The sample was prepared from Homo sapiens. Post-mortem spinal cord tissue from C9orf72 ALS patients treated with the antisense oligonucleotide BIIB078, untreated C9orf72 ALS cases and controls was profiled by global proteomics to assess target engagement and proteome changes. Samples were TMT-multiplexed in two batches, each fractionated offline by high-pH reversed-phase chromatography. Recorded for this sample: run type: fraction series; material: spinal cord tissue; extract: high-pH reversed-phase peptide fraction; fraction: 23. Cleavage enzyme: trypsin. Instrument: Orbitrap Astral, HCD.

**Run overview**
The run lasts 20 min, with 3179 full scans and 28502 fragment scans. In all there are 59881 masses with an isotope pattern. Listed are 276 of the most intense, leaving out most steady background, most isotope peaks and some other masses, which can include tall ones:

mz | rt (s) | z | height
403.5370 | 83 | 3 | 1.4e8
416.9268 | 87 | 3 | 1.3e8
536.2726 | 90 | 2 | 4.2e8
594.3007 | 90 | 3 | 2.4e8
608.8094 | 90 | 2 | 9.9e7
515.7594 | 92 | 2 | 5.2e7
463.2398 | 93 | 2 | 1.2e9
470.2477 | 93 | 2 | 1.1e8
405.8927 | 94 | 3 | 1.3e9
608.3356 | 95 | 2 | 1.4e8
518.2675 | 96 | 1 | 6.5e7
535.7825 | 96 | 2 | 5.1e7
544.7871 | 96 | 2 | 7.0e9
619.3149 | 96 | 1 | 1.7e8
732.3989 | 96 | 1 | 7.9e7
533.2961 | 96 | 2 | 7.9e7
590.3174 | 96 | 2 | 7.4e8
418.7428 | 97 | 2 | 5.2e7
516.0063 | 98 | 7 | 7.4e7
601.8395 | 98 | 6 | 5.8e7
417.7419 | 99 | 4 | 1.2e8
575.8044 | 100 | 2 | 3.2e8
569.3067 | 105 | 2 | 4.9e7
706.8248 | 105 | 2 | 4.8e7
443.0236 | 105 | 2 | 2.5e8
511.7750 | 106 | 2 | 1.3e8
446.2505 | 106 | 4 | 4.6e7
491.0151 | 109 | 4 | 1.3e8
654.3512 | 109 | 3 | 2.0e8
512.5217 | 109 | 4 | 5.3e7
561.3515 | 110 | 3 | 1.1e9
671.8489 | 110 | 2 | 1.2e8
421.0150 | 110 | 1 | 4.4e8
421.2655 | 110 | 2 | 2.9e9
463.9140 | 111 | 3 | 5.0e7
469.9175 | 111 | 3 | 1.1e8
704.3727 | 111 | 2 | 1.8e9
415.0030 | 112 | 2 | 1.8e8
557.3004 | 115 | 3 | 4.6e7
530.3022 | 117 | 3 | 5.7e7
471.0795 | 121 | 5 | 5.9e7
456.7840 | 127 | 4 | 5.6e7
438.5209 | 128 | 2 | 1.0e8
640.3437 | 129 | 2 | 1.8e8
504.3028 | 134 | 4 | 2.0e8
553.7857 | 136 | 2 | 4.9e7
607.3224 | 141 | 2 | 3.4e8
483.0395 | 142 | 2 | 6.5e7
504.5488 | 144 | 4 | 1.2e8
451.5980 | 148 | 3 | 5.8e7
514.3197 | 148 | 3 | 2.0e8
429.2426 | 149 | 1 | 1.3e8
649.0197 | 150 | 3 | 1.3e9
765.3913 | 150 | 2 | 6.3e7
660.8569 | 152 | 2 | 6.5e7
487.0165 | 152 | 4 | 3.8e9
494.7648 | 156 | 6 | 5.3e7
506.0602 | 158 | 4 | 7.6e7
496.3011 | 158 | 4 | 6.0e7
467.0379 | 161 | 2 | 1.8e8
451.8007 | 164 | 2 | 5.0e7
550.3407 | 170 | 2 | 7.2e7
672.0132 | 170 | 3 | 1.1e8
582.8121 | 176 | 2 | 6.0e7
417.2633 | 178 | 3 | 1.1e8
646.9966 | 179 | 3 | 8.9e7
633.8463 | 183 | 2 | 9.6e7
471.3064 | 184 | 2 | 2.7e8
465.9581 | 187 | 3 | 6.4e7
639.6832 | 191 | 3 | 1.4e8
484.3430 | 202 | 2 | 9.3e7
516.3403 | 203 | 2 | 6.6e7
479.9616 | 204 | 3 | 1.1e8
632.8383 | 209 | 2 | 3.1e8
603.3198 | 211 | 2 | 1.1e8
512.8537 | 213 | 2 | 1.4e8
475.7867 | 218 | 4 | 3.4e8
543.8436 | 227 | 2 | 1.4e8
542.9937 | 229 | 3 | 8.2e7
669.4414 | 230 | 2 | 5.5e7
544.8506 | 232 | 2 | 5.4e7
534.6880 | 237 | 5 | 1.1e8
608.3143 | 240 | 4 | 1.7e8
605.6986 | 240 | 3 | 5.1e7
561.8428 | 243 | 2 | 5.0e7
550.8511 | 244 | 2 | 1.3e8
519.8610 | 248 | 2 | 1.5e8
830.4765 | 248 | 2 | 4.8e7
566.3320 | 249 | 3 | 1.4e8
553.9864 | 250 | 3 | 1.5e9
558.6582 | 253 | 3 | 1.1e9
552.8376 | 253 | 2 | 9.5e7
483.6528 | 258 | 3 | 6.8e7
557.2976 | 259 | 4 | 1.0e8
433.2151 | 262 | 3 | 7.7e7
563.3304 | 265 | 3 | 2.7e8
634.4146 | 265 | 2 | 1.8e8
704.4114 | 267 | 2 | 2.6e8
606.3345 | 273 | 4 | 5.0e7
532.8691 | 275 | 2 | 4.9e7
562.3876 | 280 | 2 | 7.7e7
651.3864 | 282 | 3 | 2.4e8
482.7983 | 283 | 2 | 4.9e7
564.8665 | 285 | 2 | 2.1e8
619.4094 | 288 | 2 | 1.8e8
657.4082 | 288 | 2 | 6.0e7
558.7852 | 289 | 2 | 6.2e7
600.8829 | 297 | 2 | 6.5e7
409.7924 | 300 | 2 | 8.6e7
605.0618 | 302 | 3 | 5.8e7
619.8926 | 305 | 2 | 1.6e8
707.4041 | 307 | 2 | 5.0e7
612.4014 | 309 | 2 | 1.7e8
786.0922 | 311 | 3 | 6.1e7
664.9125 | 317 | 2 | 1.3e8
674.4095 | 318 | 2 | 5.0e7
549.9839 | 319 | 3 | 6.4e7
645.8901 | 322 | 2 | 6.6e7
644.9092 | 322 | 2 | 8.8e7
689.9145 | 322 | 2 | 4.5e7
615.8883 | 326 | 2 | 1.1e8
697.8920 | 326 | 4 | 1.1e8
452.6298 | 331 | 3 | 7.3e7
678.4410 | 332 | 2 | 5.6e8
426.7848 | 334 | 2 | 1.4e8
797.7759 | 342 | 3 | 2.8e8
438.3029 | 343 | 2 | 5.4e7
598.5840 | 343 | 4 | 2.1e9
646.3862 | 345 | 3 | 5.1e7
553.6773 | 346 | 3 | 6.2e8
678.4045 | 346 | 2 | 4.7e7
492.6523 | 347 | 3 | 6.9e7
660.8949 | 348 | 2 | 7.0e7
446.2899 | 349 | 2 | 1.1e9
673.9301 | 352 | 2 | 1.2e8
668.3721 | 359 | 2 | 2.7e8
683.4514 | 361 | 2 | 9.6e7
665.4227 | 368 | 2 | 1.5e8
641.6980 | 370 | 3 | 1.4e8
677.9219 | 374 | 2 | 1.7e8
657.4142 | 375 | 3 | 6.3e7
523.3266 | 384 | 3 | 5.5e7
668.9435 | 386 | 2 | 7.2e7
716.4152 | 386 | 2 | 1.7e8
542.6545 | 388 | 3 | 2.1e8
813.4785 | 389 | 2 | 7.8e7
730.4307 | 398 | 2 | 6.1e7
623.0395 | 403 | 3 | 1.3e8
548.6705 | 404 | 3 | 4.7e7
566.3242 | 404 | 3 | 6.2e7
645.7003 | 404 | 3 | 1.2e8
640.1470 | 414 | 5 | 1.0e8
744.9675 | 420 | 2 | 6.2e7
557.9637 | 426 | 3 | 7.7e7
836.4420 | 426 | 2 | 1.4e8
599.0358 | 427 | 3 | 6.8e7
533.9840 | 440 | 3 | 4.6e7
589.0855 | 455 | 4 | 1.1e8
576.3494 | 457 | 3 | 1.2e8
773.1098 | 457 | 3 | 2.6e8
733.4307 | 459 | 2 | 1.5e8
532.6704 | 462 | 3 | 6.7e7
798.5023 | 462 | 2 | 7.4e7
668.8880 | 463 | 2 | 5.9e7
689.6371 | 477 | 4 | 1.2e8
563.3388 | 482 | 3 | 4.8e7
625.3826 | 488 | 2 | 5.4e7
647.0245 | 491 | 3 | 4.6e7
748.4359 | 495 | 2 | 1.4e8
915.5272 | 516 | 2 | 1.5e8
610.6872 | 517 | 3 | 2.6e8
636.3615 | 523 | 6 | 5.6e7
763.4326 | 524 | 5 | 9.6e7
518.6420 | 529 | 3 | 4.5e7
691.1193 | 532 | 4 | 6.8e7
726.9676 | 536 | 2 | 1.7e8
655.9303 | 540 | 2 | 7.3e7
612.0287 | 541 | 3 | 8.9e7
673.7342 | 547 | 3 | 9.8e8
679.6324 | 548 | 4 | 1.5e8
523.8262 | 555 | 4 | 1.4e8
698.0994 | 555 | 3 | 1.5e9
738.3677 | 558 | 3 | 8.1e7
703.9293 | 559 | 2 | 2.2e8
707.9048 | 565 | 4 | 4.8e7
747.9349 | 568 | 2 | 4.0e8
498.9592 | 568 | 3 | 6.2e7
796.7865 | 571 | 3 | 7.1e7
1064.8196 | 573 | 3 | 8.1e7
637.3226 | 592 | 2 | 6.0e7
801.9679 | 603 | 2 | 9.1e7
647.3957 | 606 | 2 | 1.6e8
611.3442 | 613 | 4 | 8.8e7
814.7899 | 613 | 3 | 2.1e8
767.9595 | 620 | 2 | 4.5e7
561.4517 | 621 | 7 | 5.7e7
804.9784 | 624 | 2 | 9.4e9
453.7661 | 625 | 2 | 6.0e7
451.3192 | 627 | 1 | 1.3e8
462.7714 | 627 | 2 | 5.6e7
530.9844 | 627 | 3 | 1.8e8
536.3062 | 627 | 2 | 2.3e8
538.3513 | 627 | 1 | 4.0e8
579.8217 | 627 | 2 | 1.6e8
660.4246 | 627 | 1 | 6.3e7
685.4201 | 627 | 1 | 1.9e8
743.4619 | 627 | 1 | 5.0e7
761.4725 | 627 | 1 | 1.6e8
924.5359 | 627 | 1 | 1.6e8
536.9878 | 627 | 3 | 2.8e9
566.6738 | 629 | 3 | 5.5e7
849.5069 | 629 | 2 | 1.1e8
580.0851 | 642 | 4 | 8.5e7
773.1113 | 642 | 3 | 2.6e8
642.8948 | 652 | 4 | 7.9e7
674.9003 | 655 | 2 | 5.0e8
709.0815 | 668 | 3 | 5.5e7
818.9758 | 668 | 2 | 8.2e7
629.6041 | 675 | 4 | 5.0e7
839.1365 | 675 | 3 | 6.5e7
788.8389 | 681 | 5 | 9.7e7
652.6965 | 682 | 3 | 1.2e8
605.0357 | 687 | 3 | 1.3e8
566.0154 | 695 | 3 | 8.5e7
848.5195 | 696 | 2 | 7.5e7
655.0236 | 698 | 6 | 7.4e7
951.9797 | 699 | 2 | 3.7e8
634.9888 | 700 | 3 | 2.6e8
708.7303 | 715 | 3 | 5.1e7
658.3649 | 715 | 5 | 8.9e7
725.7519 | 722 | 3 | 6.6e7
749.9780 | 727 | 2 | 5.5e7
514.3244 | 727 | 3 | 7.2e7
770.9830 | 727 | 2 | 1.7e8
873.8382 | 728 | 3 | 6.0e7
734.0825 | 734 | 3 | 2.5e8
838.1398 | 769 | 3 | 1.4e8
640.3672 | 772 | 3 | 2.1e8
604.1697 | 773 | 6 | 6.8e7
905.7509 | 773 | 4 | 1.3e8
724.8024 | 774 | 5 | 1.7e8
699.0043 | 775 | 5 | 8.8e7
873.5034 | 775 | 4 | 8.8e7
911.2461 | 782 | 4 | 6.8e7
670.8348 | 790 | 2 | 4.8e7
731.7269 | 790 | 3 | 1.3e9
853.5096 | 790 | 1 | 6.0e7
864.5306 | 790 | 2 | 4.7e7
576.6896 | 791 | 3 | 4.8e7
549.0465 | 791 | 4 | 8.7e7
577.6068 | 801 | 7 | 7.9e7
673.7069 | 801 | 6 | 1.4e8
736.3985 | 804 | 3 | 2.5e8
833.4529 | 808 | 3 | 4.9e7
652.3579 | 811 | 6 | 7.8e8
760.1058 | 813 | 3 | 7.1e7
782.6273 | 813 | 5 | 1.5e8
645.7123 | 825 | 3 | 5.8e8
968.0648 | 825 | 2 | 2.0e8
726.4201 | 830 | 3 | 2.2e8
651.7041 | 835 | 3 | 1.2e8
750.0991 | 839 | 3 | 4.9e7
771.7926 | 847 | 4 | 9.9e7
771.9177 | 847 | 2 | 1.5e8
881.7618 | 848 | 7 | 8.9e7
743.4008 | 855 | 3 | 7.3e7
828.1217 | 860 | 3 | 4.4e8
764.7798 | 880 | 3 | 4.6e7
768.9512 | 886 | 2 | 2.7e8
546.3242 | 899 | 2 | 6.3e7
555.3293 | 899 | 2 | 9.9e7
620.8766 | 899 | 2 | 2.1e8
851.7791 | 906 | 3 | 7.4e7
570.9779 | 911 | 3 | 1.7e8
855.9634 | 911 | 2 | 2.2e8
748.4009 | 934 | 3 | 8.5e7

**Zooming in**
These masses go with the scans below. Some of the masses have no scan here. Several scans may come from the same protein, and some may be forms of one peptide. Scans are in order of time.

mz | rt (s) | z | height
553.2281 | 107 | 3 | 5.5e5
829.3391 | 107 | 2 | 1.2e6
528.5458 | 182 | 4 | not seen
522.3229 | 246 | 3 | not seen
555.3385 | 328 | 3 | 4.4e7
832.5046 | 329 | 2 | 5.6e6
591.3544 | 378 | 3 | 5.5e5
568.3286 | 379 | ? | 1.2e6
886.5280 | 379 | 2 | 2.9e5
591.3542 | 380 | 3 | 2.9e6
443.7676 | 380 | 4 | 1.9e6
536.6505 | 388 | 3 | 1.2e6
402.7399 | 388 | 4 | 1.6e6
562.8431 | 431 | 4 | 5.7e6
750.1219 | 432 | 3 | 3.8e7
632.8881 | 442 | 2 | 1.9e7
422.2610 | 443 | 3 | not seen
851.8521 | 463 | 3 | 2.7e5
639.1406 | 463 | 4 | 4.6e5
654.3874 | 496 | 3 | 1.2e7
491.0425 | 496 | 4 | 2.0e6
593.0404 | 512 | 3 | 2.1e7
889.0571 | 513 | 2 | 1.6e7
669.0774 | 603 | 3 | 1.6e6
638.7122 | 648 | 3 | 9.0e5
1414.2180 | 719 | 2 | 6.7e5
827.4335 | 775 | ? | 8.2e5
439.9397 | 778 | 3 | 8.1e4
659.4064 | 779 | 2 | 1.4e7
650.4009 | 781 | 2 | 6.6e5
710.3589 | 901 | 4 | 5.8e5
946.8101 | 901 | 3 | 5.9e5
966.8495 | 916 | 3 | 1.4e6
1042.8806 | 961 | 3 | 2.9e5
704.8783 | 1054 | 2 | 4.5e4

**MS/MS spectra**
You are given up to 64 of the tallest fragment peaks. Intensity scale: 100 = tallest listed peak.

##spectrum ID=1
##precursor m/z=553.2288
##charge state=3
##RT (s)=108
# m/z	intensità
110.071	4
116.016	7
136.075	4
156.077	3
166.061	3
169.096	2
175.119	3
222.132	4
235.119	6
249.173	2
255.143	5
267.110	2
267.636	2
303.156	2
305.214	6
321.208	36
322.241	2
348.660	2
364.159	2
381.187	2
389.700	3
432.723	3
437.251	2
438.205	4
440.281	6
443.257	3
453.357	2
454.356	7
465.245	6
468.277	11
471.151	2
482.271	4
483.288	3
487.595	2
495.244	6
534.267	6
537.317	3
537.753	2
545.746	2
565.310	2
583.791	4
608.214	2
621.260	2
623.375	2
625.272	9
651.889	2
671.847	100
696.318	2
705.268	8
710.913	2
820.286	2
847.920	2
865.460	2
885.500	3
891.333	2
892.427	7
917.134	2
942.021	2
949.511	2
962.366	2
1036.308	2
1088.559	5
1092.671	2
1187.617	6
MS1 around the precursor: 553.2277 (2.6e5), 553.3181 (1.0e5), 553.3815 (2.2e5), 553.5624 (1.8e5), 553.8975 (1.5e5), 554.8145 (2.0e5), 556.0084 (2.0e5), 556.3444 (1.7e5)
Marked peaks:
471.151: y3 +EC(cam)Y
608.214: y4 +H
705.268: y5 +P
820.286: y6 +D
891.333: y7 +A
962.366: y8 +A
465.245: b1 +(tmtpro)-C(cam)
625.272: b2 +C(cam)
696.318: b3 +A
437.251: a1
110.071: Imm-H
136.075: Imm-Y
305.214: cleaved tag
Peptide call: (tmtpro)-C(cam)C(cam)AAADPHEC(cam)Y - 90%
Source protein: Albumin (ALB, P02768)

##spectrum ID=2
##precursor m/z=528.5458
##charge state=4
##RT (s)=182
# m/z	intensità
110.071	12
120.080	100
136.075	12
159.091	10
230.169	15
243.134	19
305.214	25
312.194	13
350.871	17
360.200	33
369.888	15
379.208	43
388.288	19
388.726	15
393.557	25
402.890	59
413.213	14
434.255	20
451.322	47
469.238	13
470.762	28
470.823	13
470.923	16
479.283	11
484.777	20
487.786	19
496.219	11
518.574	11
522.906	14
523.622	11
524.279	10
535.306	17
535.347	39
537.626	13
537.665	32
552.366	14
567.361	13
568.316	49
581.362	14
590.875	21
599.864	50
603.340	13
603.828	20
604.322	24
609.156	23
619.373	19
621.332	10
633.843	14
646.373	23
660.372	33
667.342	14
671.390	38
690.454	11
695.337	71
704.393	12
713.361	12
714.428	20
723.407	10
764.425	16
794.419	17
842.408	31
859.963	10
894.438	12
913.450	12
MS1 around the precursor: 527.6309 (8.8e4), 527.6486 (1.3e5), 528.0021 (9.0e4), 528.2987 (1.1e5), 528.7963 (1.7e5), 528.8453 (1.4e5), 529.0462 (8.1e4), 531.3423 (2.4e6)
Marked peaks:
451.322: y1 +K(tmtpro)
470.823: y3++ +GK(tmtpro)
535.347: y4++ +E
599.864: y5++ +E
434.255: b1 +(tmtpro)-E
535.306: b2 +T
695.337: b3 +C(cam)
842.408: b4 +F
913.450: b5 +A
667.342: a3
704.393: parent+++
619.373: int. EGK(tmtpro)
120.080: Imm-F
305.214: cleaved tag
Peptide call: (tmtpro)-ETC(cam)FAEEGK(tmtpro)K(tmtpro) - 99%
Source protein: Albumin (ALB, P02768)

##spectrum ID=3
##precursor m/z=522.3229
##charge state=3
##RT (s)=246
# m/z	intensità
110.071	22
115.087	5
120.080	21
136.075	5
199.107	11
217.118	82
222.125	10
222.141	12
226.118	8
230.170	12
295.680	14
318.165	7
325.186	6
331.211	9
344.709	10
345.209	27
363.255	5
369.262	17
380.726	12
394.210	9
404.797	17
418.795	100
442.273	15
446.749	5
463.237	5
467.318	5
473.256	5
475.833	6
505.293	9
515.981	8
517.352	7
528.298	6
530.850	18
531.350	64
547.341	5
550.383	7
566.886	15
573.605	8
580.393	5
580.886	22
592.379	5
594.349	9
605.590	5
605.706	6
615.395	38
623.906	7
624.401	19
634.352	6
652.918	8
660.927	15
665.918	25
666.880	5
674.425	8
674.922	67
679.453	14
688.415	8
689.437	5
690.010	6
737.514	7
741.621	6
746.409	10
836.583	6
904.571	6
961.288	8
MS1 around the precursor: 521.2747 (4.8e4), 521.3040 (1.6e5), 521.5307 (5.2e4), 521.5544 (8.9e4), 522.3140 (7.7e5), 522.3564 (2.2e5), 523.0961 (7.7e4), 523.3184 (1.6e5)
Marked peaks:
217.118: y2 +PT
318.165: y3 +T
737.514: b1 +(tmtpro)-K(tmtpro)
369.262: b1++
836.583: b2 +V
418.795: b2++
467.318: b3++ +P
531.350: b4++ +Q
580.886: b5++ +V
624.401: b6++ +S
674.922: b7++ +T
199.107: y2-H2O
615.395: b6-H2O++
665.918: b7-H2O++
226.118: int. PQ
325.186: int. VPQ
Peptide call: (tmtpro)-K(tmtpro)VPQVSTPT - 99%
Source protein: Albumin (ALB, P02768)

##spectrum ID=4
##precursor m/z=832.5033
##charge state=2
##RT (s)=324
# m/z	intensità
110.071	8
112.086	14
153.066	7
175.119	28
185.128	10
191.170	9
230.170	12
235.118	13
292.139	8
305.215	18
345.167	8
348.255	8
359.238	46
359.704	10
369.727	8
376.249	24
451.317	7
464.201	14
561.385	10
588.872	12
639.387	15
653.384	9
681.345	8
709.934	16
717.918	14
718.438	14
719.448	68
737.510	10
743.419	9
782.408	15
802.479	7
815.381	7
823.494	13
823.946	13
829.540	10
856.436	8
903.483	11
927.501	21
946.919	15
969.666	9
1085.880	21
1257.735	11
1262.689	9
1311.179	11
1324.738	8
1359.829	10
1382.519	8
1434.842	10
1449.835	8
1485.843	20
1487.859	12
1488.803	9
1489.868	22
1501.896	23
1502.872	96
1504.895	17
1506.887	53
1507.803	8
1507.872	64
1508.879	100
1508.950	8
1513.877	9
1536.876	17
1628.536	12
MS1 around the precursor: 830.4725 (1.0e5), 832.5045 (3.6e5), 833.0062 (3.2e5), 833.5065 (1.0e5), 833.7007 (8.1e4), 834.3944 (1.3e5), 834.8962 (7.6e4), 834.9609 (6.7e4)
Marked peaks:
175.119: y1 +R
359.238: y3 +IA
927.501: y7
737.510: b1 +(tmtpro)-K(tmtpro)
588.872: b4++ +YLY
653.384: b5++ +E
709.934: b6++ +I
1489.868: b7 +A
823.494: parent-H2O++
112.086: Imm-R-NH3
305.215: cleaved tag
Peptide call: (tmtpro)-K(tmtpro)YLYEIAR - 90%
Source protein: Albumin (ALB, P02768)

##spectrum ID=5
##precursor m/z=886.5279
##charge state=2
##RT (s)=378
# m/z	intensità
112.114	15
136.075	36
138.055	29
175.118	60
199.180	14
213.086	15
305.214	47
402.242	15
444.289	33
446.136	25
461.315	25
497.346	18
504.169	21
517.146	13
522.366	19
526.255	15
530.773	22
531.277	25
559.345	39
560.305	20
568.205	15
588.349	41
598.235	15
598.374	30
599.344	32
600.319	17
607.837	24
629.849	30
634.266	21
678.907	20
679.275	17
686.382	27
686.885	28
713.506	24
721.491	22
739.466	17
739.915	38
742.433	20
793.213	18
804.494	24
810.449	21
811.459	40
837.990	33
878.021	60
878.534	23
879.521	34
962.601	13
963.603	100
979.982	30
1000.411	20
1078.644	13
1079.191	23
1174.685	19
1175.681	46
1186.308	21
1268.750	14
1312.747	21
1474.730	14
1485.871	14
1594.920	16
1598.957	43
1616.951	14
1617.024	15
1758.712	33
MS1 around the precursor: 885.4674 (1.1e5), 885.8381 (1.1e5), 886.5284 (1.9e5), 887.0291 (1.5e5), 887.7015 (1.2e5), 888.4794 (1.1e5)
Marked peaks:
175.118: y1 +R
962.601: y8
1174.685: y10 +PD
461.315: b1 +(tmtpro)-R
598.374: b2 +H
810.449: b4 +PD
530.773: b6++ +YS
629.849: b8++ +VV
686.382: b9++ +L
497.346: y4-NH3
878.021: parent-NH3++
136.075: Imm-Y
305.214: cleaved tag
531.277: b6++ M+1
686.885: b9++ M+1
Peptide call: (tmtpro)-RHPDYSVVLLLR - 99%
Source protein: Albumin (ALB, P02768)

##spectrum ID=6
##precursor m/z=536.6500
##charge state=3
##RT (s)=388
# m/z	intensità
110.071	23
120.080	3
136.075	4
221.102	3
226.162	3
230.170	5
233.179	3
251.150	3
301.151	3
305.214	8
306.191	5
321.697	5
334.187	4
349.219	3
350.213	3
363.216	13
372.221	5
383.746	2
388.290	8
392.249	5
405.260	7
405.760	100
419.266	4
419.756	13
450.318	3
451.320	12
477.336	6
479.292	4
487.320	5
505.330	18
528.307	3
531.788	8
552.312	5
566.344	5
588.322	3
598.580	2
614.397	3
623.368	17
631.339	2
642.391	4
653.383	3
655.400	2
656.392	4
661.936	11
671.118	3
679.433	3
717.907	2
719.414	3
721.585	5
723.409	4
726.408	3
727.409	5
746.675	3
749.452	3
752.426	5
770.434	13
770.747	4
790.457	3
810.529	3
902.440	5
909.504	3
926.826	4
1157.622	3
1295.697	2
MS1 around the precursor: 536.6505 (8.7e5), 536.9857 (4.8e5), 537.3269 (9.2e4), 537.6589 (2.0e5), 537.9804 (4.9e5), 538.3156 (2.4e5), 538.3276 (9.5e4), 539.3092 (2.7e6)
Marked peaks:
451.320: y1 +K(tmtpro)
226.162: y1++
566.344: y2 +D
623.368: y3 +G
770.434: y4 +F
552.312: y7++ +HT(-h2o)L
392.249: b1 +(tmtpro)-S
505.330: b2 +L
642.391: b3 +H
321.697: b3++
363.216: b4++ +T(-h2o)
419.756: b5++ +L
1157.622: b8 +FGD
752.426: y4-H2O
487.320: b2-H2O
477.336: a2
614.397: a3
334.187: int. LHT(-h2o)
110.071: Imm-H
120.080: Imm-F
305.214: cleaved tag
Peptide call: (tmtpro)-SLHT(-h2o)LFGDK(tmtpro) - 85%; something else - 15%
Source protein: Albumin (ALB, P02768)

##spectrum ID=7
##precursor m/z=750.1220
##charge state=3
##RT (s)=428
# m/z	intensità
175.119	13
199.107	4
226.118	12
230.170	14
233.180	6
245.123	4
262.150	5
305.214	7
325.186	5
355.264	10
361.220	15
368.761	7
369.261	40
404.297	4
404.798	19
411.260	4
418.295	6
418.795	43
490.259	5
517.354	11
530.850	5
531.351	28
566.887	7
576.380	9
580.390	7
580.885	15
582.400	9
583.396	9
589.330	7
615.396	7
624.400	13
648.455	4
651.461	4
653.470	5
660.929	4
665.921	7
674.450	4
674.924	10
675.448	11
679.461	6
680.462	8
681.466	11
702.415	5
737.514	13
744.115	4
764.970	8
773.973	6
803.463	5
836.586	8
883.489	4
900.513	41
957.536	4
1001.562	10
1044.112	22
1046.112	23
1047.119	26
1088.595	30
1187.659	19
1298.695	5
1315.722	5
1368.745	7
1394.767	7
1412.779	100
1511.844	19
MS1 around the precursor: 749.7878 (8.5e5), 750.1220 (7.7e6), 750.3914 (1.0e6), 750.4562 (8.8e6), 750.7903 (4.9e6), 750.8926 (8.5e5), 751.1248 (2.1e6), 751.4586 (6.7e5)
Compared with scan 3, this peptide measures about 683.40 Da heavier. Recurring here: that scan's b1, b1++, b2, b2++, b4++, b5++, b6++ and b7++. Shifted by that mass: that scan's y2 to 900.513 (y8 here), y3 to 1001.562 (y9 here).
Marked peaks:
175.119: y1 +R
262.150: y2 +S
361.220: y3 +V
490.259: y4 +E
589.330: y5 +V
702.415: y6 +L
803.463: y7 +T
900.513: y8 +P
1001.562: y9 +T
1088.595: y10 +S
1187.659: y11 +V
1315.722: y12 +Q
1412.779: y13 +P
1511.844: y14 +V
737.514: b1 +(tmtpro)-K(tmtpro)
369.261: b1++
836.586: b2 +V
418.795: b2++
531.351: b4++ +PQ
580.885: b5++ +V
624.400: b6++ +S
674.924: b7++ +T
773.973: b9++ +PT
245.123: y2-NH3
883.489: y8-NH3
1298.695: y12-NH3
1394.767: y13-H2O
615.396: b6-H2O++
665.921: b7-H2O++
764.970: b9-H2O++
744.115: parent-H2O+++
199.107: int. TP
226.118: int. PQ
325.186: int. VPQ
411.260: int. PTLV
305.214: cleaved tag
Peptide call: (tmtpro)-K(tmtpro)VPQVSTPTLVEVSR - 99%
Source protein: Albumin (ALB, P02768)

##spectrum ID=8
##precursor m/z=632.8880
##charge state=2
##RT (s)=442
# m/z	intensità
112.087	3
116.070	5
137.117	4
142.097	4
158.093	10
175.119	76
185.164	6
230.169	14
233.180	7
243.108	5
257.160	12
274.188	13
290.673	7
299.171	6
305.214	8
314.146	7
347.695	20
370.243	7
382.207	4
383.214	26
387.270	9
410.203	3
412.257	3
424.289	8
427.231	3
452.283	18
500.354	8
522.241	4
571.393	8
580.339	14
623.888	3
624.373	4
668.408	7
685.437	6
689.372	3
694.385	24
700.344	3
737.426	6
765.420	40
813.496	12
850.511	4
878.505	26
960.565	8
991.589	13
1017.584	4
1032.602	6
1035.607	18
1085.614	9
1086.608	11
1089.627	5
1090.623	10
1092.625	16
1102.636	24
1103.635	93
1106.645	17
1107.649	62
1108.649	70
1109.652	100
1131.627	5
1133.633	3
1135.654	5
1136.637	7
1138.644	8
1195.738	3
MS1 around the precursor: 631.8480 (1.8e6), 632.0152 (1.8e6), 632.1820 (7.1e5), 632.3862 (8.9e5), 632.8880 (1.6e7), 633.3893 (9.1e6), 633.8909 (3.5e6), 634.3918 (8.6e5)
Marked peaks:
175.119: y1 +R
274.188: y2 +V
387.270: y3 +L
500.354: y4 +L
571.393: y5 +A
685.437: y6 +N
813.496: y7 +Q
452.283: b1 +(tmtpro)-F
580.339: b2 +Q
694.385: b3 +N
765.420: b4 +A
878.505: b5 +L
991.589: b6 +L
158.093: y1-NH3
257.160: y2-NH3
370.243: y3-NH3
668.408: y6-NH3
424.289: a1
737.426: a4
850.511: a5
623.888: parent-H2O++
624.373: parent-NH3++
299.171: int. NAL
314.146: int. QNA
412.257: int. NALL
427.231: int. QNAL
112.087: Imm-R-NH3
305.214: cleaved tag
Peptide call: (tmtpro)-FQNALLVR - 75%; (tmtpro)-FQNALIVR - 25%
The I/L forms fit the peaks equally well.
Source protein: Albumin (ALB, P02768)

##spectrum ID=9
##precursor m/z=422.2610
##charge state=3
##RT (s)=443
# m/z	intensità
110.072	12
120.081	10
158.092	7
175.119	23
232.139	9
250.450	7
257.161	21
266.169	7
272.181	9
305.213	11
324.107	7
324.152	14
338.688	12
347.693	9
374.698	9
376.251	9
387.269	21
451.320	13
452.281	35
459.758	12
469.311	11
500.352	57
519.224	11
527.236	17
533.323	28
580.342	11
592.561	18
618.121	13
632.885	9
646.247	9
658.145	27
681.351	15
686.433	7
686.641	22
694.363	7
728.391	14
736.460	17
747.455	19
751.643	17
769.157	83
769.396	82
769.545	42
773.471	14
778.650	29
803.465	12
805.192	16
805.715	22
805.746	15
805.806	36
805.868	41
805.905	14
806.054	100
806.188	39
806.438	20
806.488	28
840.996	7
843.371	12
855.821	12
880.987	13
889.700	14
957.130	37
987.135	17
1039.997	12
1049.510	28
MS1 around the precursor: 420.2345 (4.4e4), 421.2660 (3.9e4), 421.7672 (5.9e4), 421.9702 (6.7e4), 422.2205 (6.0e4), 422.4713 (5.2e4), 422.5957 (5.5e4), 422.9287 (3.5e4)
Marked peaks:
175.119: y1 +R
387.269: y3 +LV
500.352: y4 +L
452.281: b1 +(tmtpro)-F
580.342: b2 +Q
158.092: y1-NH3
257.161: y2-NH3
632.885: parent++
120.081: Imm-F
305.213: cleaved tag
Peptide call: (tmtpro)-FQNALLVR - 65%; (tmtpro)-FQNALIVR - 25%
The I/L forms fit the peaks equally well.
Source protein: Albumin (ALB, P02768)

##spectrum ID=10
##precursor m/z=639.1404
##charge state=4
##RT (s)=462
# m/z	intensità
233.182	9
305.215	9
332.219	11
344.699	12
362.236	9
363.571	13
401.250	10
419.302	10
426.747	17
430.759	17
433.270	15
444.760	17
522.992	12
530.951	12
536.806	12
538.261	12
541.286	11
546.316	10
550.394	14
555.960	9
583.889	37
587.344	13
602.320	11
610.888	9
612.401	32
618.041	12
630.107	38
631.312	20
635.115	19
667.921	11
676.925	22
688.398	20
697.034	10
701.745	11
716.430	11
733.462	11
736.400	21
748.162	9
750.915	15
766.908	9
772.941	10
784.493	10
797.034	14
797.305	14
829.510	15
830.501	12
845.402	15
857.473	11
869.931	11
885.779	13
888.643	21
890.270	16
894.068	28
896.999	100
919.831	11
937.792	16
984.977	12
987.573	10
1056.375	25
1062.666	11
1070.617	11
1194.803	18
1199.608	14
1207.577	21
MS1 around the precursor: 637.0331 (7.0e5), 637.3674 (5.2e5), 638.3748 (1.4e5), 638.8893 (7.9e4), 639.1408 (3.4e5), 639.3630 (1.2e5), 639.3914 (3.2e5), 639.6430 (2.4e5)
Marked peaks:
583.889: y5++
612.401: y6++ +G
676.925: y7++ +E
733.462: y8++ +I
522.992: y9+++ +T
433.270: b2 +(tmtpro)-AG
587.344: b4 +PG
688.398: b5 +T
987.573: b8 +LSV
667.921: y7-H2O++
1070.617: b9-H2O
305.215: cleaved tag
Peptide call: (tmtpro)-AGPGTLSVTIEGPSK(tmtpro)VK(tmtpro) - 99%
Source protein: Filamin-B (FLNB, O75369)

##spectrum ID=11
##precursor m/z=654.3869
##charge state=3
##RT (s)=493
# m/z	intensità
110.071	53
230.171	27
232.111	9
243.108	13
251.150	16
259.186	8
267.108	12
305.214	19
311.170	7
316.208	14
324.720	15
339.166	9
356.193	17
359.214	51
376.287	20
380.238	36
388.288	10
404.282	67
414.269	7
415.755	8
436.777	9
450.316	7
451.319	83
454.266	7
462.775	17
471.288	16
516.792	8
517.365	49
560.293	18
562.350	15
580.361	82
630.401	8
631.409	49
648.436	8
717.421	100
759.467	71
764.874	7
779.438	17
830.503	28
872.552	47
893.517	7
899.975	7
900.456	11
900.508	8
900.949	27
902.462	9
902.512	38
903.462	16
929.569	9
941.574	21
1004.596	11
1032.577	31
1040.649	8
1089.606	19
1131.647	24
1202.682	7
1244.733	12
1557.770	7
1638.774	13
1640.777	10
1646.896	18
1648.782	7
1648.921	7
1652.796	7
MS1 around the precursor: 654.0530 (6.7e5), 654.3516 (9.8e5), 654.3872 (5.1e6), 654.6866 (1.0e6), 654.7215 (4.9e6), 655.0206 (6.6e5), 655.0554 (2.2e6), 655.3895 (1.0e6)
Marked peaks:
451.319: y1 +K(tmtpro)
580.361: y2 +E
717.421: y3 +H
359.214: y3++
830.503: y4 +L
415.755: y4++
929.569: y5 +V
1089.606: y6 +C(cam)
1202.682: y7 +L
779.438: y10++ +LNQ
404.282: b1 +(tmtpro)-V
517.365: b2 +L
631.409: b3 +N
759.467: b4 +Q
872.552: b5 +L
1032.577: b6 +C(cam)
1131.647: b7 +V
1244.733: b8 +L
562.350: y2-H2O
376.287: a1
243.108: int. NQ
251.150: int. LH
267.108: int. HE
356.193: int. LNQ
110.071: Imm-H
305.214: cleaved tag
Peptide call: (tmtpro)-VLNQLC(cam)VLHEK(tmtpro) - 99%
Source protein: Albumin (ALB, P02768)

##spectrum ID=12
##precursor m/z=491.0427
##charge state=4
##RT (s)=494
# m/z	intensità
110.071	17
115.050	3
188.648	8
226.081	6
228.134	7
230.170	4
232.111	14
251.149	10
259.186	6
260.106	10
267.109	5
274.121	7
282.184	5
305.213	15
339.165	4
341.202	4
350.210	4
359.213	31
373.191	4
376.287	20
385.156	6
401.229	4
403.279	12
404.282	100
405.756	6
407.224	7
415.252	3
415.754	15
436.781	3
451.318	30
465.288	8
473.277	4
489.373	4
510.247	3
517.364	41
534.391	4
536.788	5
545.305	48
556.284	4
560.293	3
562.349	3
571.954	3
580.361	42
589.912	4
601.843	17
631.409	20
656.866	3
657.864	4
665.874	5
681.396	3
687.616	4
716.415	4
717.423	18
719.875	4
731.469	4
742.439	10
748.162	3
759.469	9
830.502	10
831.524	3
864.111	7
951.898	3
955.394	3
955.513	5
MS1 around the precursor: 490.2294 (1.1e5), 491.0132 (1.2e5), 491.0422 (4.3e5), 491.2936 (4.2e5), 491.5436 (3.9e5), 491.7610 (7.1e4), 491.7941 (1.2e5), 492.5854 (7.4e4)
The same neutral mass as scan 11, at another charge and at about the same time. Recurring here: scan 11's b3, b4, y1, y2, y3, y3++, y4 and y4++.
Marked peaks:
451.318: y1 +K(tmtpro)
580.361: y2 +E
717.423: y3 +H
359.213: y3++
830.502: y4 +L
415.754: y4++
465.288: y5++ +V
545.305: y6++ +C(cam)
601.843: y7++ +L
665.874: y8++ +Q
404.282: b1 +(tmtpro)-V
517.364: b2 +L
631.409: b3 +N
759.469: b4 +Q
562.349: y2-H2O
350.210: y3-H2O++
536.788: y6-NH3++
656.866: y8-H2O++
742.439: b4-NH3
376.287: a1
489.373: a2
731.469: a4
228.134: int. LN
232.111: int. C(cam)V-CO
251.149: int. LH
260.106: int. C(cam)V
267.109: int. HE
274.121: int. LC(cam)
373.191: int. LC(cam)V
510.247: int. C(cam)VLH
110.071: Imm-H
305.213: cleaved tag
Peptide call: (tmtpro)-VLNQLC(cam)VLHEK(tmtpro) - 99%
Source protein: Albumin (ALB, P02768)

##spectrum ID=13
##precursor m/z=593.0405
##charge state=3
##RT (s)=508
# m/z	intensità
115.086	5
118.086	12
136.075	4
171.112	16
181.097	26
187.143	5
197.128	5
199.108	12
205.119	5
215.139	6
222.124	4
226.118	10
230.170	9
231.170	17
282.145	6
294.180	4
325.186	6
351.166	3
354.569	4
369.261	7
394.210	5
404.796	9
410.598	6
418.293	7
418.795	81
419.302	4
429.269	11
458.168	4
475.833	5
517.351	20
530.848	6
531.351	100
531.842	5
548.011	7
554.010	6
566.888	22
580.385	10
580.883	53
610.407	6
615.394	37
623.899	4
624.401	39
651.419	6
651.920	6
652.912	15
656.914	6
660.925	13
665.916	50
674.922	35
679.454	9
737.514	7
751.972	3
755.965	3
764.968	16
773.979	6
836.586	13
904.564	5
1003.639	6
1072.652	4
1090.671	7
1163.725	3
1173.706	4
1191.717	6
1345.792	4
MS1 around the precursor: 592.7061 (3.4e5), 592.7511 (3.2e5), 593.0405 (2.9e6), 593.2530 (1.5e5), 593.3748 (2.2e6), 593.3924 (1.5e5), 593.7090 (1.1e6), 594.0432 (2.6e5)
Relative to scan 3, the neutral mass is about 212.15 Da heavier. Recurring here: that scan's b1, b1++, b2, b2++, b4++, b5++, b6++ and b7++. Moved by the same mass: that scan's y2 to 429.269 (y4 here).
Marked peaks:
118.086: y1 +V
231.170: y2 +L
429.269: y4 +PT
737.514: b1 +(tmtpro)-K(tmtpro)
369.261: b1++
836.586: b2 +V
418.795: b2++
531.351: b4++ +PQ
580.883: b5++ +V
624.401: b6++ +S
674.922: b7++ +T
773.979: b9++ +PT
615.394: b6-H2O++
665.916: b7-H2O++
764.968: b9-H2O++
171.112: int. TP-CO
181.097: int. TP-H2O
187.143: int. TL-CO
197.128: int. VP
199.108: int. TP
215.139: int. TL
226.118: int. PQ
325.186: int. VPQ
Peptide call: (tmtpro)-K(tmtpro)VPQVSTPTLV - 99%
Source protein: Albumin (ALB, P02768)

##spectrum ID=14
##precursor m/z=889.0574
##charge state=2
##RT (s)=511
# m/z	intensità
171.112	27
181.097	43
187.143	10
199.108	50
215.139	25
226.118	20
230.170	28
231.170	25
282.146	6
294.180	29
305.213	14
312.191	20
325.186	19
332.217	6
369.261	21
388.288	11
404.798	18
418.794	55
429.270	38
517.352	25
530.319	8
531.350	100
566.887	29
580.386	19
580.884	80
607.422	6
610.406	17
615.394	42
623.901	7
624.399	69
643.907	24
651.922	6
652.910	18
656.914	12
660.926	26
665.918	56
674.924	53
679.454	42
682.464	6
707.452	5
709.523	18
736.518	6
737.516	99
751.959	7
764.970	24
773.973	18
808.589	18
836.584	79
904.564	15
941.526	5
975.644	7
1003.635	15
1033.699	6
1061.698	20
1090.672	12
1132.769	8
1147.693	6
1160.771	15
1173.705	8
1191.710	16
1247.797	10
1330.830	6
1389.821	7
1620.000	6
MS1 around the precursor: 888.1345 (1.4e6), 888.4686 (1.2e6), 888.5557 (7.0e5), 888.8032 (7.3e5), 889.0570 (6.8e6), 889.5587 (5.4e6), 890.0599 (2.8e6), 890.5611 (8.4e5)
Same neutral mass as scan 13, at another charge and at about the same time. Shared peaks include that scan's b1, b2, b5++, b6++, b7++, b9++, y2 and y4.
Marked peaks:
231.170: y2 +LV
332.217: y3 +T
429.270: y4 +P
530.319: y5 +T
941.526: y9
737.516: b1 +(tmtpro)-K(tmtpro)
836.584: b2 +V
1061.698: b4 +PQ
1160.771: b5 +V
580.884: b5++
1247.797: b6 +S
624.399: b6++
674.924: b7++ +T
773.973: b9++ +PT
615.394: b6-H2O++
1330.830: b7-H2O
665.918: b7-H2O++
764.970: b9-H2O++
709.523: a1
808.589: a2
1033.699: a4
1132.769: a5
171.112: int. TP-CO
181.097: int. TP-H2O
187.143: int. TL-CO
199.108: int. TP
215.139: int. TL
226.118: int. PQ
294.180: int. PTL-H2O
312.191: int. PTL
325.186: int. VPQ
305.213: cleaved tag
Peptide call: (tmtpro)-K(tmtpro)VPQVSTPTLV - 99%
Source protein: Albumin (ALB, P02768)

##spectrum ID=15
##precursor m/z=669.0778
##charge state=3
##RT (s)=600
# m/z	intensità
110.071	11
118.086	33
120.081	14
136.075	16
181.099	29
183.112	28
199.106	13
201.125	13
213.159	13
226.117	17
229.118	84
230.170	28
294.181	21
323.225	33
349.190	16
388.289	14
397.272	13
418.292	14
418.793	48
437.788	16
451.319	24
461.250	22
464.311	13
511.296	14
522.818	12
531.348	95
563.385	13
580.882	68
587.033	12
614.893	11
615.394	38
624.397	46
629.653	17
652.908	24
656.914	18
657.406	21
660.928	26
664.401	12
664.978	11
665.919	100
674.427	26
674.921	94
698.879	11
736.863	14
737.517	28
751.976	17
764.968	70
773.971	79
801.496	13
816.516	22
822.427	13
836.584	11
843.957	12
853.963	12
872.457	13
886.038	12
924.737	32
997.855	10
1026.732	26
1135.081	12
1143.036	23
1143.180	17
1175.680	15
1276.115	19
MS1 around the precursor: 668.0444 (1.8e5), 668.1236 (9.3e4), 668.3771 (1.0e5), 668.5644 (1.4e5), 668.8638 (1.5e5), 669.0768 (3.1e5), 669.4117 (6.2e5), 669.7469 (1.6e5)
Against scan 14, the neutral mass is about 228.11 Da heavier. The peaks in common include scan 14's b1, b2, b5++, b6++, b7++ and b9++.
Marked peaks:
118.086: y1 +V
737.517: b1 +(tmtpro)-K(tmtpro)
836.584: b2 +V
418.793: b2++
531.348: b4++ +PQ
580.882: b5++ +V
624.397: b6++ +S
674.921: b7++ +T
773.971: b9++ +PT
229.118: y2-H2O
615.394: b6-H2O++
665.919: b7-H2O++
764.968: b9-H2O++
199.106: int. TP
213.159: int. LV
226.117: int. PQ
Peptide call: (tmtpro)-K(tmtpro)VPQVSTPTLVEV - 99%
Source protein: Albumin (ALB, P02768)

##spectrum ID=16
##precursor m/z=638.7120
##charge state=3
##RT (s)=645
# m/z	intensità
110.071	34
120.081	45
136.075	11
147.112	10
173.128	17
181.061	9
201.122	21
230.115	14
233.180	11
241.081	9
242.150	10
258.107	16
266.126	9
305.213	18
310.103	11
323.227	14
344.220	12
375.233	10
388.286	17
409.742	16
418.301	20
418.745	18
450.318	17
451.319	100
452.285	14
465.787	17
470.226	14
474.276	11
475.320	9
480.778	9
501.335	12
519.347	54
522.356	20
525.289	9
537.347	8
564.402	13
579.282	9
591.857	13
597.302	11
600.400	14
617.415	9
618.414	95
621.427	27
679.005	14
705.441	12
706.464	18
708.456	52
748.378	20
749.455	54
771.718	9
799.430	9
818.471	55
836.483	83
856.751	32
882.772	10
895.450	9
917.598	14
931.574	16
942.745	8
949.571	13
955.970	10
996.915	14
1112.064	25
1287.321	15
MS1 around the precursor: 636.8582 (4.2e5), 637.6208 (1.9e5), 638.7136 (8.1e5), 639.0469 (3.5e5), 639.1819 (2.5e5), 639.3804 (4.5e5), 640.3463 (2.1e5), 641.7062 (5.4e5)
Marked peaks:
451.319: y1 +K(tmtpro)
564.402: y2 +L
621.427: y3 +G
708.456: y4 +S
418.301: b1 +(tmtpro)-L
519.347: b2 +T
618.414: b3 +V
749.455: b4 +M
836.483: b5 +S
949.571: b6 +L
474.276: y6-H2O++
501.335: b2-H2O
600.400: b3-H2O
818.471: b5-H2O
173.128: int. TV-CO
201.122: int. TV
230.115: int. QE-CO
242.150: int. LQ
258.107: int. QE
305.213: cleaved tag
Peptide call: (tmtpro)-LTVMSLQESGLK(tmtpro) - 99%
Source protein: Filamin-B (FLNB, O75369)

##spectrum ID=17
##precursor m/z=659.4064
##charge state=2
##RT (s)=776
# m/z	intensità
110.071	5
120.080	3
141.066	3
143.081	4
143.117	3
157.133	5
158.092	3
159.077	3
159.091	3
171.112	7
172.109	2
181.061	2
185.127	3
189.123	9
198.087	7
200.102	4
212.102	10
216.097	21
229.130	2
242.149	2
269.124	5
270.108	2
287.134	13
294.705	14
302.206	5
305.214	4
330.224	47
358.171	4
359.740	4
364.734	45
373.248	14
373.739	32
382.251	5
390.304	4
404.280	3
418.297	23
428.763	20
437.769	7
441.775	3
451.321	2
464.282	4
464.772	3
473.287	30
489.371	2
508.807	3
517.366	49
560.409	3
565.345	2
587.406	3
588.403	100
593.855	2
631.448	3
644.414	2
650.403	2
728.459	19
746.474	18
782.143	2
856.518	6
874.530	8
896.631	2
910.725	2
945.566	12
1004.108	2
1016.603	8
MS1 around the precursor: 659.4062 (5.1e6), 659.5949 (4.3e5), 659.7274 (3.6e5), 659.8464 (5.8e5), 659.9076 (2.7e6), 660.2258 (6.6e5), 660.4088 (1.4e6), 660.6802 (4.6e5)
Marked peaks:
189.123: y2 +GL
302.206: y3 +L
373.248: y4 +A
418.297: b1 +(tmtpro)-L
517.366: b2 +V
588.403: b3 +A
746.474: b5 +AS
874.530: b6 +Q
945.566: b7 +A
1016.603: b8 +A
171.112: y2-H2O
728.459: b5-H2O
856.518: b6-H2O
390.304: a1
489.371: a2
560.409: a3
650.403: parent-H2O++
141.066: int. AS-H2O
143.081: int. AA
157.133: int. AL-CO
159.077: int. AS
172.109: int. QA-CO
185.127: int. AL
198.087: int. SQ-H2O
200.102: int. QA
216.097: int. SQ
242.149: int. VAA
269.124: int. ASQ-H2O
287.134: int. ASQ
358.171: int. AASQ
305.214: cleaved tag
Peptide call: (tmtpro)-LVAASQAALGL - 99%
Source protein: Albumin (ALB, P02768)

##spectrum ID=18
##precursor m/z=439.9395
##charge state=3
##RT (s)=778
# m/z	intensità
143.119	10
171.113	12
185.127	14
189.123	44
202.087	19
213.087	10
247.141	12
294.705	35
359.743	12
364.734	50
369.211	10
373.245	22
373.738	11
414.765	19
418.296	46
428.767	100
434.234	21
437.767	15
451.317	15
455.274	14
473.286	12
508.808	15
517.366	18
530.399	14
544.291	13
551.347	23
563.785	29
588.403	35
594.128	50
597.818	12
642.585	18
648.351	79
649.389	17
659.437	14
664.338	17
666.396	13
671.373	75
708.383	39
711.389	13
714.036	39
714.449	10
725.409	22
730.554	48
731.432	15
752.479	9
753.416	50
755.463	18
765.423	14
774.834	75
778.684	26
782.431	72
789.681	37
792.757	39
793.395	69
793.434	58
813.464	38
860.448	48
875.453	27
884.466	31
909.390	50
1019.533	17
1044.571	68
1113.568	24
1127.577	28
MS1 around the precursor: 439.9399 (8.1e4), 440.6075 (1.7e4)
Same neutral mass as scan 17, in a different charge state and at about the same time. Shared peaks include that scan's b1, b2, b3, y2 and y4.
Marked peaks:
189.123: y2 +GL
373.245: y4 +AL
418.296: b1 +(tmtpro)-L
517.366: b2 +V
588.403: b3 +A
659.437: b4 +A
171.113: y2-H2O
Peptide call: (tmtpro)-LVAASQAALGL - 90%
Source protein: Albumin (ALB, P02768)

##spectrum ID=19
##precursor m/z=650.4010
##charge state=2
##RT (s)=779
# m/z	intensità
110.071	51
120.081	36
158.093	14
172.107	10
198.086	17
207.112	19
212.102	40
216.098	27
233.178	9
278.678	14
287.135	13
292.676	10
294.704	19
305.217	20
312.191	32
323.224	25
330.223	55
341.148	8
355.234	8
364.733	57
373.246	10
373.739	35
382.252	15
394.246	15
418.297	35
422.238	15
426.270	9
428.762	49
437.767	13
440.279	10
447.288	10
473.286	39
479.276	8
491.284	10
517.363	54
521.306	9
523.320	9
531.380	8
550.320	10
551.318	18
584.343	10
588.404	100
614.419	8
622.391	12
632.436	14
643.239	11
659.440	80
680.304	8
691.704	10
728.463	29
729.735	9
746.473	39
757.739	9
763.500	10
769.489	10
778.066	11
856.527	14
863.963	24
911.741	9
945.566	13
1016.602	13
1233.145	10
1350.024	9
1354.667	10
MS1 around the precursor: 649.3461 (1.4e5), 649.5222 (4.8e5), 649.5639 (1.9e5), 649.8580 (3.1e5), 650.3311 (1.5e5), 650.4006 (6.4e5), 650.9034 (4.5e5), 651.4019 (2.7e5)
Marked peaks: -
Peptide call: none found

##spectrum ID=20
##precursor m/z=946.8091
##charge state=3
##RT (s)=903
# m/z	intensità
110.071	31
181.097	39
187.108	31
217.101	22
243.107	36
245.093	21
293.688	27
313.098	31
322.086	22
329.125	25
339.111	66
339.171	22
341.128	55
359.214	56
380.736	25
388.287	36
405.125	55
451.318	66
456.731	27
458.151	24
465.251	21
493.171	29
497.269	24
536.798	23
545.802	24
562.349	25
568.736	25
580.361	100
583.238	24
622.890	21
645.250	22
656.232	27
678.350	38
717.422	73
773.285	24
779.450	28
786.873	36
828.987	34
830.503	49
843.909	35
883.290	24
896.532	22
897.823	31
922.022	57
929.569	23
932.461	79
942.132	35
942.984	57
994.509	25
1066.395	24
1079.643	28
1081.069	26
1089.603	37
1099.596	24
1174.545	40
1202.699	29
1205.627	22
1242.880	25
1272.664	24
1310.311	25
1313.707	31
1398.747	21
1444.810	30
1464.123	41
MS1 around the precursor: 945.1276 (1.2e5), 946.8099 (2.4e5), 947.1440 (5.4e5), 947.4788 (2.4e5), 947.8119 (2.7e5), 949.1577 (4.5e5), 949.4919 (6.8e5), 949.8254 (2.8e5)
Against scan 12, this peptide measures about 877.26 Da heavier. Shared peaks include scan 12's y1, y2, y3, y3++ and y4.
Marked peaks:
451.318: y1 +K(tmtpro)
580.361: y2 +E
717.422: y3 +H
359.214: y3++
830.503: y4 +L
929.569: y5 +V
1089.603: y6 +C(cam)
1202.699: y7 +L
1444.810: y9 +NQ
779.450: y10++ +L
828.987: y11++ +V
922.022: y13++ +SV
245.093: b2 +M(ox)P
405.125: b3 +C(cam)
883.290: b7
562.349: y2-H2O
536.798: y6-NH3++
1313.707: y8-NH3
181.097: b2-CH4SO
341.128: b3-CH4SO
458.151: b4-H2O
656.232: b6-CH4SO
217.101: a2
329.125: int. PC(cam)A
110.071: Imm-H
Peptide call: M(ox)PC(cam)AEDYLSVVLNQLC(cam)VLHEK(tmtpro) - 90%; MP(ox)C(cam)AEDYLSVVLNQLC(cam)VLHEK(tmtpro) - 10%
Same sequence; the site is what is uncertain.
Source protein: Albumin (ALB, P02768)

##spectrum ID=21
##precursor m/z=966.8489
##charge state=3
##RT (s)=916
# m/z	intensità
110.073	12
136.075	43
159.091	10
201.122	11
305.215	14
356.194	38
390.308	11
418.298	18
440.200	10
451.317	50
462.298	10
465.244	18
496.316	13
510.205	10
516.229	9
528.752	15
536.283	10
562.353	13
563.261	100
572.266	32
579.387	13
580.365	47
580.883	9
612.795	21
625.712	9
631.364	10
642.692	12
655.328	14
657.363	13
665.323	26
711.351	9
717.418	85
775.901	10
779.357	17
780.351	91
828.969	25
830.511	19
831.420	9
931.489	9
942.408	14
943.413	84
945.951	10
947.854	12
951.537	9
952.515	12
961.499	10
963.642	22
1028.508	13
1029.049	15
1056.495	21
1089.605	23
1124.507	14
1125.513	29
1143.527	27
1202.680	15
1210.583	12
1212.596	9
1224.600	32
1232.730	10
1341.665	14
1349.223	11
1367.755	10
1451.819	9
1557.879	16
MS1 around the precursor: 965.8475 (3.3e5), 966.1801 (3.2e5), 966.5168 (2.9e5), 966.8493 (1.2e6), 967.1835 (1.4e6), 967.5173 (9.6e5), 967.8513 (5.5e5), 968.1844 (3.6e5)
Compared with scan 12, the neutral mass is about 937.38 Da heavier. Shared peaks include that scan's y1, y2, y3 and y4. Shifted by that mass: scan 12's b1 to 1341.665 (b9 here).
Marked peaks:
451.317: y1 +K(tmtpro)
580.365: y2 +E
717.418: y3 +H
830.511: y4 +L
1089.605: y6 +C(cam)V
1202.680: y7 +L
1557.879: y10 +LNQ
828.969: y11++ +V
465.244: b1 +(tmtpro)-C(cam)
536.283: b2 +A
665.323: b3 +E
780.351: b4 +D
943.413: b5 +Y
1056.495: b6 +L
1143.527: b7 +S
1341.665: b9 +VV
1224.600: b18++
562.353: y2-H2O
657.363: y8-NH3++
1125.513: b7-H2O
1028.508: a6
201.122: int. LS
356.194: int. LNQ
110.073: Imm-H
136.075: Imm-Y
305.215: cleaved tag
Peptide call: (tmtpro)-C(cam)AEDYLSVVLNQLC(cam)VLHEK(tmtpro) - 99%
Source protein: Albumin (ALB, P02768)

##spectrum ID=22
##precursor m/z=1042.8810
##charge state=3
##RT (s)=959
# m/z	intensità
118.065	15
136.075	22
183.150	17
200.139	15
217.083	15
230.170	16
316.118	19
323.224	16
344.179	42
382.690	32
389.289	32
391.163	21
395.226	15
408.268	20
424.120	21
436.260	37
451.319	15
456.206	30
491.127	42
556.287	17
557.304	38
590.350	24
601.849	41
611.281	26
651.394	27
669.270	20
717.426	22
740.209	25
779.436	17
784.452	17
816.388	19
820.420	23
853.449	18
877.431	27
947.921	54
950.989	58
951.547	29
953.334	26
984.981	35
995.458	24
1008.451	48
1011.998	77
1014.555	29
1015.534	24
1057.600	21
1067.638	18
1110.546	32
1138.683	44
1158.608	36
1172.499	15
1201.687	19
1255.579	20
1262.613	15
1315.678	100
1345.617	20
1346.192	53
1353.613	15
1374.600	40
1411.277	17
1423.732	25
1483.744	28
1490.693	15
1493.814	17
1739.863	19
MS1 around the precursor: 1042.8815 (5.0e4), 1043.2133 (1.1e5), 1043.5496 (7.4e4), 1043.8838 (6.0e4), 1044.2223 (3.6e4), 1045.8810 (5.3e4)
Relative to scan 21, this peptide measures about 228.10 Da heavier. The peaks in common include that scan's y1 and y3. Shifted by that mass: that scan's b4 to 1008.451 (b6 here).
Marked peaks:
451.319: y1 +K(tmtpro)
717.426: y3 +HE
601.849: y7++
779.436: y10++ +LNQ
1346.192: y20++
436.260: b1 +(tmtpro)-M
1008.451: b6
1353.613: b9-H2O
136.075: Imm-Y
Peptide call: (tmtpro)-MPC(cam)AEDYLSVVLNQLC(cam)VLHEK(tmtpro) - 90%
Source protein: Albumin (ALB, P02768)

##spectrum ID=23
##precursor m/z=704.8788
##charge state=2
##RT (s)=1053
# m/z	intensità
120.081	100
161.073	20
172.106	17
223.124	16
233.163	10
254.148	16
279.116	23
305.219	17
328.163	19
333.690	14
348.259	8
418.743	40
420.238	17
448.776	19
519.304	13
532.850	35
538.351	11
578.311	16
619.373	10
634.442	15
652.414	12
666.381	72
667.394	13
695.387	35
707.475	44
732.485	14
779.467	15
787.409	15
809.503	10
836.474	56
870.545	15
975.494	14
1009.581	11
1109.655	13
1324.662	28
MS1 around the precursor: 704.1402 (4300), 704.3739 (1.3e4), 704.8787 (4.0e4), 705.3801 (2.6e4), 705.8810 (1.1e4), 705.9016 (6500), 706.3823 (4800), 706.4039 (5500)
Marked peaks:
420.238: b1 +(tmtpro)-D
519.304: b2 +V
666.381: b3 +F
779.467: b4 +L
836.474: b5 +G
120.081: Imm-F
Peptide call: (tmtpro)-DVFLGMFLY - 95%
Source protein: Albumin (ALB, P02768)

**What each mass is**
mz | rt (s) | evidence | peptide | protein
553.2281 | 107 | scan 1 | (tmtpro)-C(cam)C(cam)AAADPHEC(cam)Y | ALB
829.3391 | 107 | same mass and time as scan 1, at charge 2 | (tmtpro)-C(cam)C(cam)AAADPHEC(cam)Y | ALB
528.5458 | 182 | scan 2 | (tmtpro)-ETC(cam)FAEEGK(tmtpro)K(tmtpro) | ALB
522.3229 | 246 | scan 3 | (tmtpro)-K(tmtpro)VPQVSTPT | ALB
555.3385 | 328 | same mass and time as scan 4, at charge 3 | (tmtpro)-K(tmtpro)YLYEIAR | ALB
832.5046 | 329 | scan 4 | (tmtpro)-K(tmtpro)YLYEIAR | ALB
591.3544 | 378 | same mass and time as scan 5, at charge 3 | (tmtpro)-RHPDYSVVLLLR | ALB
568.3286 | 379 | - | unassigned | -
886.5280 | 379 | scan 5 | (tmtpro)-RHPDYSVVLLLR | ALB
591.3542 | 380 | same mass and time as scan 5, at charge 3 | (tmtpro)-RHPDYSVVLLLR | ALB
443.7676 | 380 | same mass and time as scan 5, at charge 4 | (tmtpro)-RHPDYSVVLLLR | ALB
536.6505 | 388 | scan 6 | (tmtpro)-SLHT(-h2o)LFGDK(tmtpro) | ALB
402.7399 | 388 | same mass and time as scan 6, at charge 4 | (tmtpro)-SLHT(-h2o)LFGDK(tmtpro) | ALB
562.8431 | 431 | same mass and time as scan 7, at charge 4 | (tmtpro)-K(tmtpro)VPQVSTPTLVEVSR | ALB
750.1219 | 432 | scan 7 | (tmtpro)-K(tmtpro)VPQVSTPTLVEVSR | ALB
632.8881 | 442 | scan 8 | (tmtpro)-FQNALLVR (I or L uncertain) | ALB
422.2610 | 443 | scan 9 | (tmtpro)-FQNALLVR (I or L uncertain) | ALB
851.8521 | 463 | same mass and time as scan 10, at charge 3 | (tmtpro)-AGPGTLSVTIEGPSK(tmtpro)VK(tmtpro) | FLNB
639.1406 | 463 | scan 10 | (tmtpro)-AGPGTLSVTIEGPSK(tmtpro)VK(tmtpro) | FLNB
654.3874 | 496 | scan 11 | (tmtpro)-VLNQLC(cam)VLHEK(tmtpro) | ALB
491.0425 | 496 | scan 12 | (tmtpro)-VLNQLC(cam)VLHEK(tmtpro) | ALB
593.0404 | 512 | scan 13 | (tmtpro)-K(tmtpro)VPQVSTPTLV | ALB
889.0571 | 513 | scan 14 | (tmtpro)-K(tmtpro)VPQVSTPTLV | ALB
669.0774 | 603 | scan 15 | (tmtpro)-K(tmtpro)VPQVSTPTLVEV | ALB
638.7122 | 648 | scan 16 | (tmtpro)-LTVMSLQESGLK(tmtpro) | FLNB
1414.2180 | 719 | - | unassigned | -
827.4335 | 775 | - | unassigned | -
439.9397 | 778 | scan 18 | (tmtpro)-LVAASQAALGL | ALB
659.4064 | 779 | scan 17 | (tmtpro)-LVAASQAALGL | ALB
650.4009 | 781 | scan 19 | unassigned | -
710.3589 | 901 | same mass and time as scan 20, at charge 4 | M(ox)PC(cam)AEDYLSVVLNQLC(cam)VLHEK(tmtpro) (site uncertain) | ALB
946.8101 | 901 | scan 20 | M(ox)PC(cam)AEDYLSVVLNQLC(cam)VLHEK(tmtpro) (site uncertain) | ALB
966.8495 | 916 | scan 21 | (tmtpro)-C(cam)AEDYLSVVLNQLC(cam)VLHEK(tmtpro) | ALB
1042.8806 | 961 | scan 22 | (tmtpro)-MPC(cam)AEDYLSVVLNQLC(cam)VLHEK(tmtpro) | ALB
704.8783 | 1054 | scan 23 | (tmtpro)-DVFLGMFLY | ALB

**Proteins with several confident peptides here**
- Scans 1, 2, 3, 4, 5, 6, 7, 8, 9, 11, 12, 13, 14, 15, 17, 18, 20, 21, 22 and 23: 15 peptides of Albumin (ALB, P02768). These scans cover residues 89-97, 161-168, 348-356, 361-372, 384-394, 427-434, 438-452, 470-490 and 589-609 of its 609 residues.
- Scans 10 and 16: 2 peptides of Filamin-B (FLNB, O75369). These scans cover residues 2290-2301 and 2412-2428 of its 2602 residues.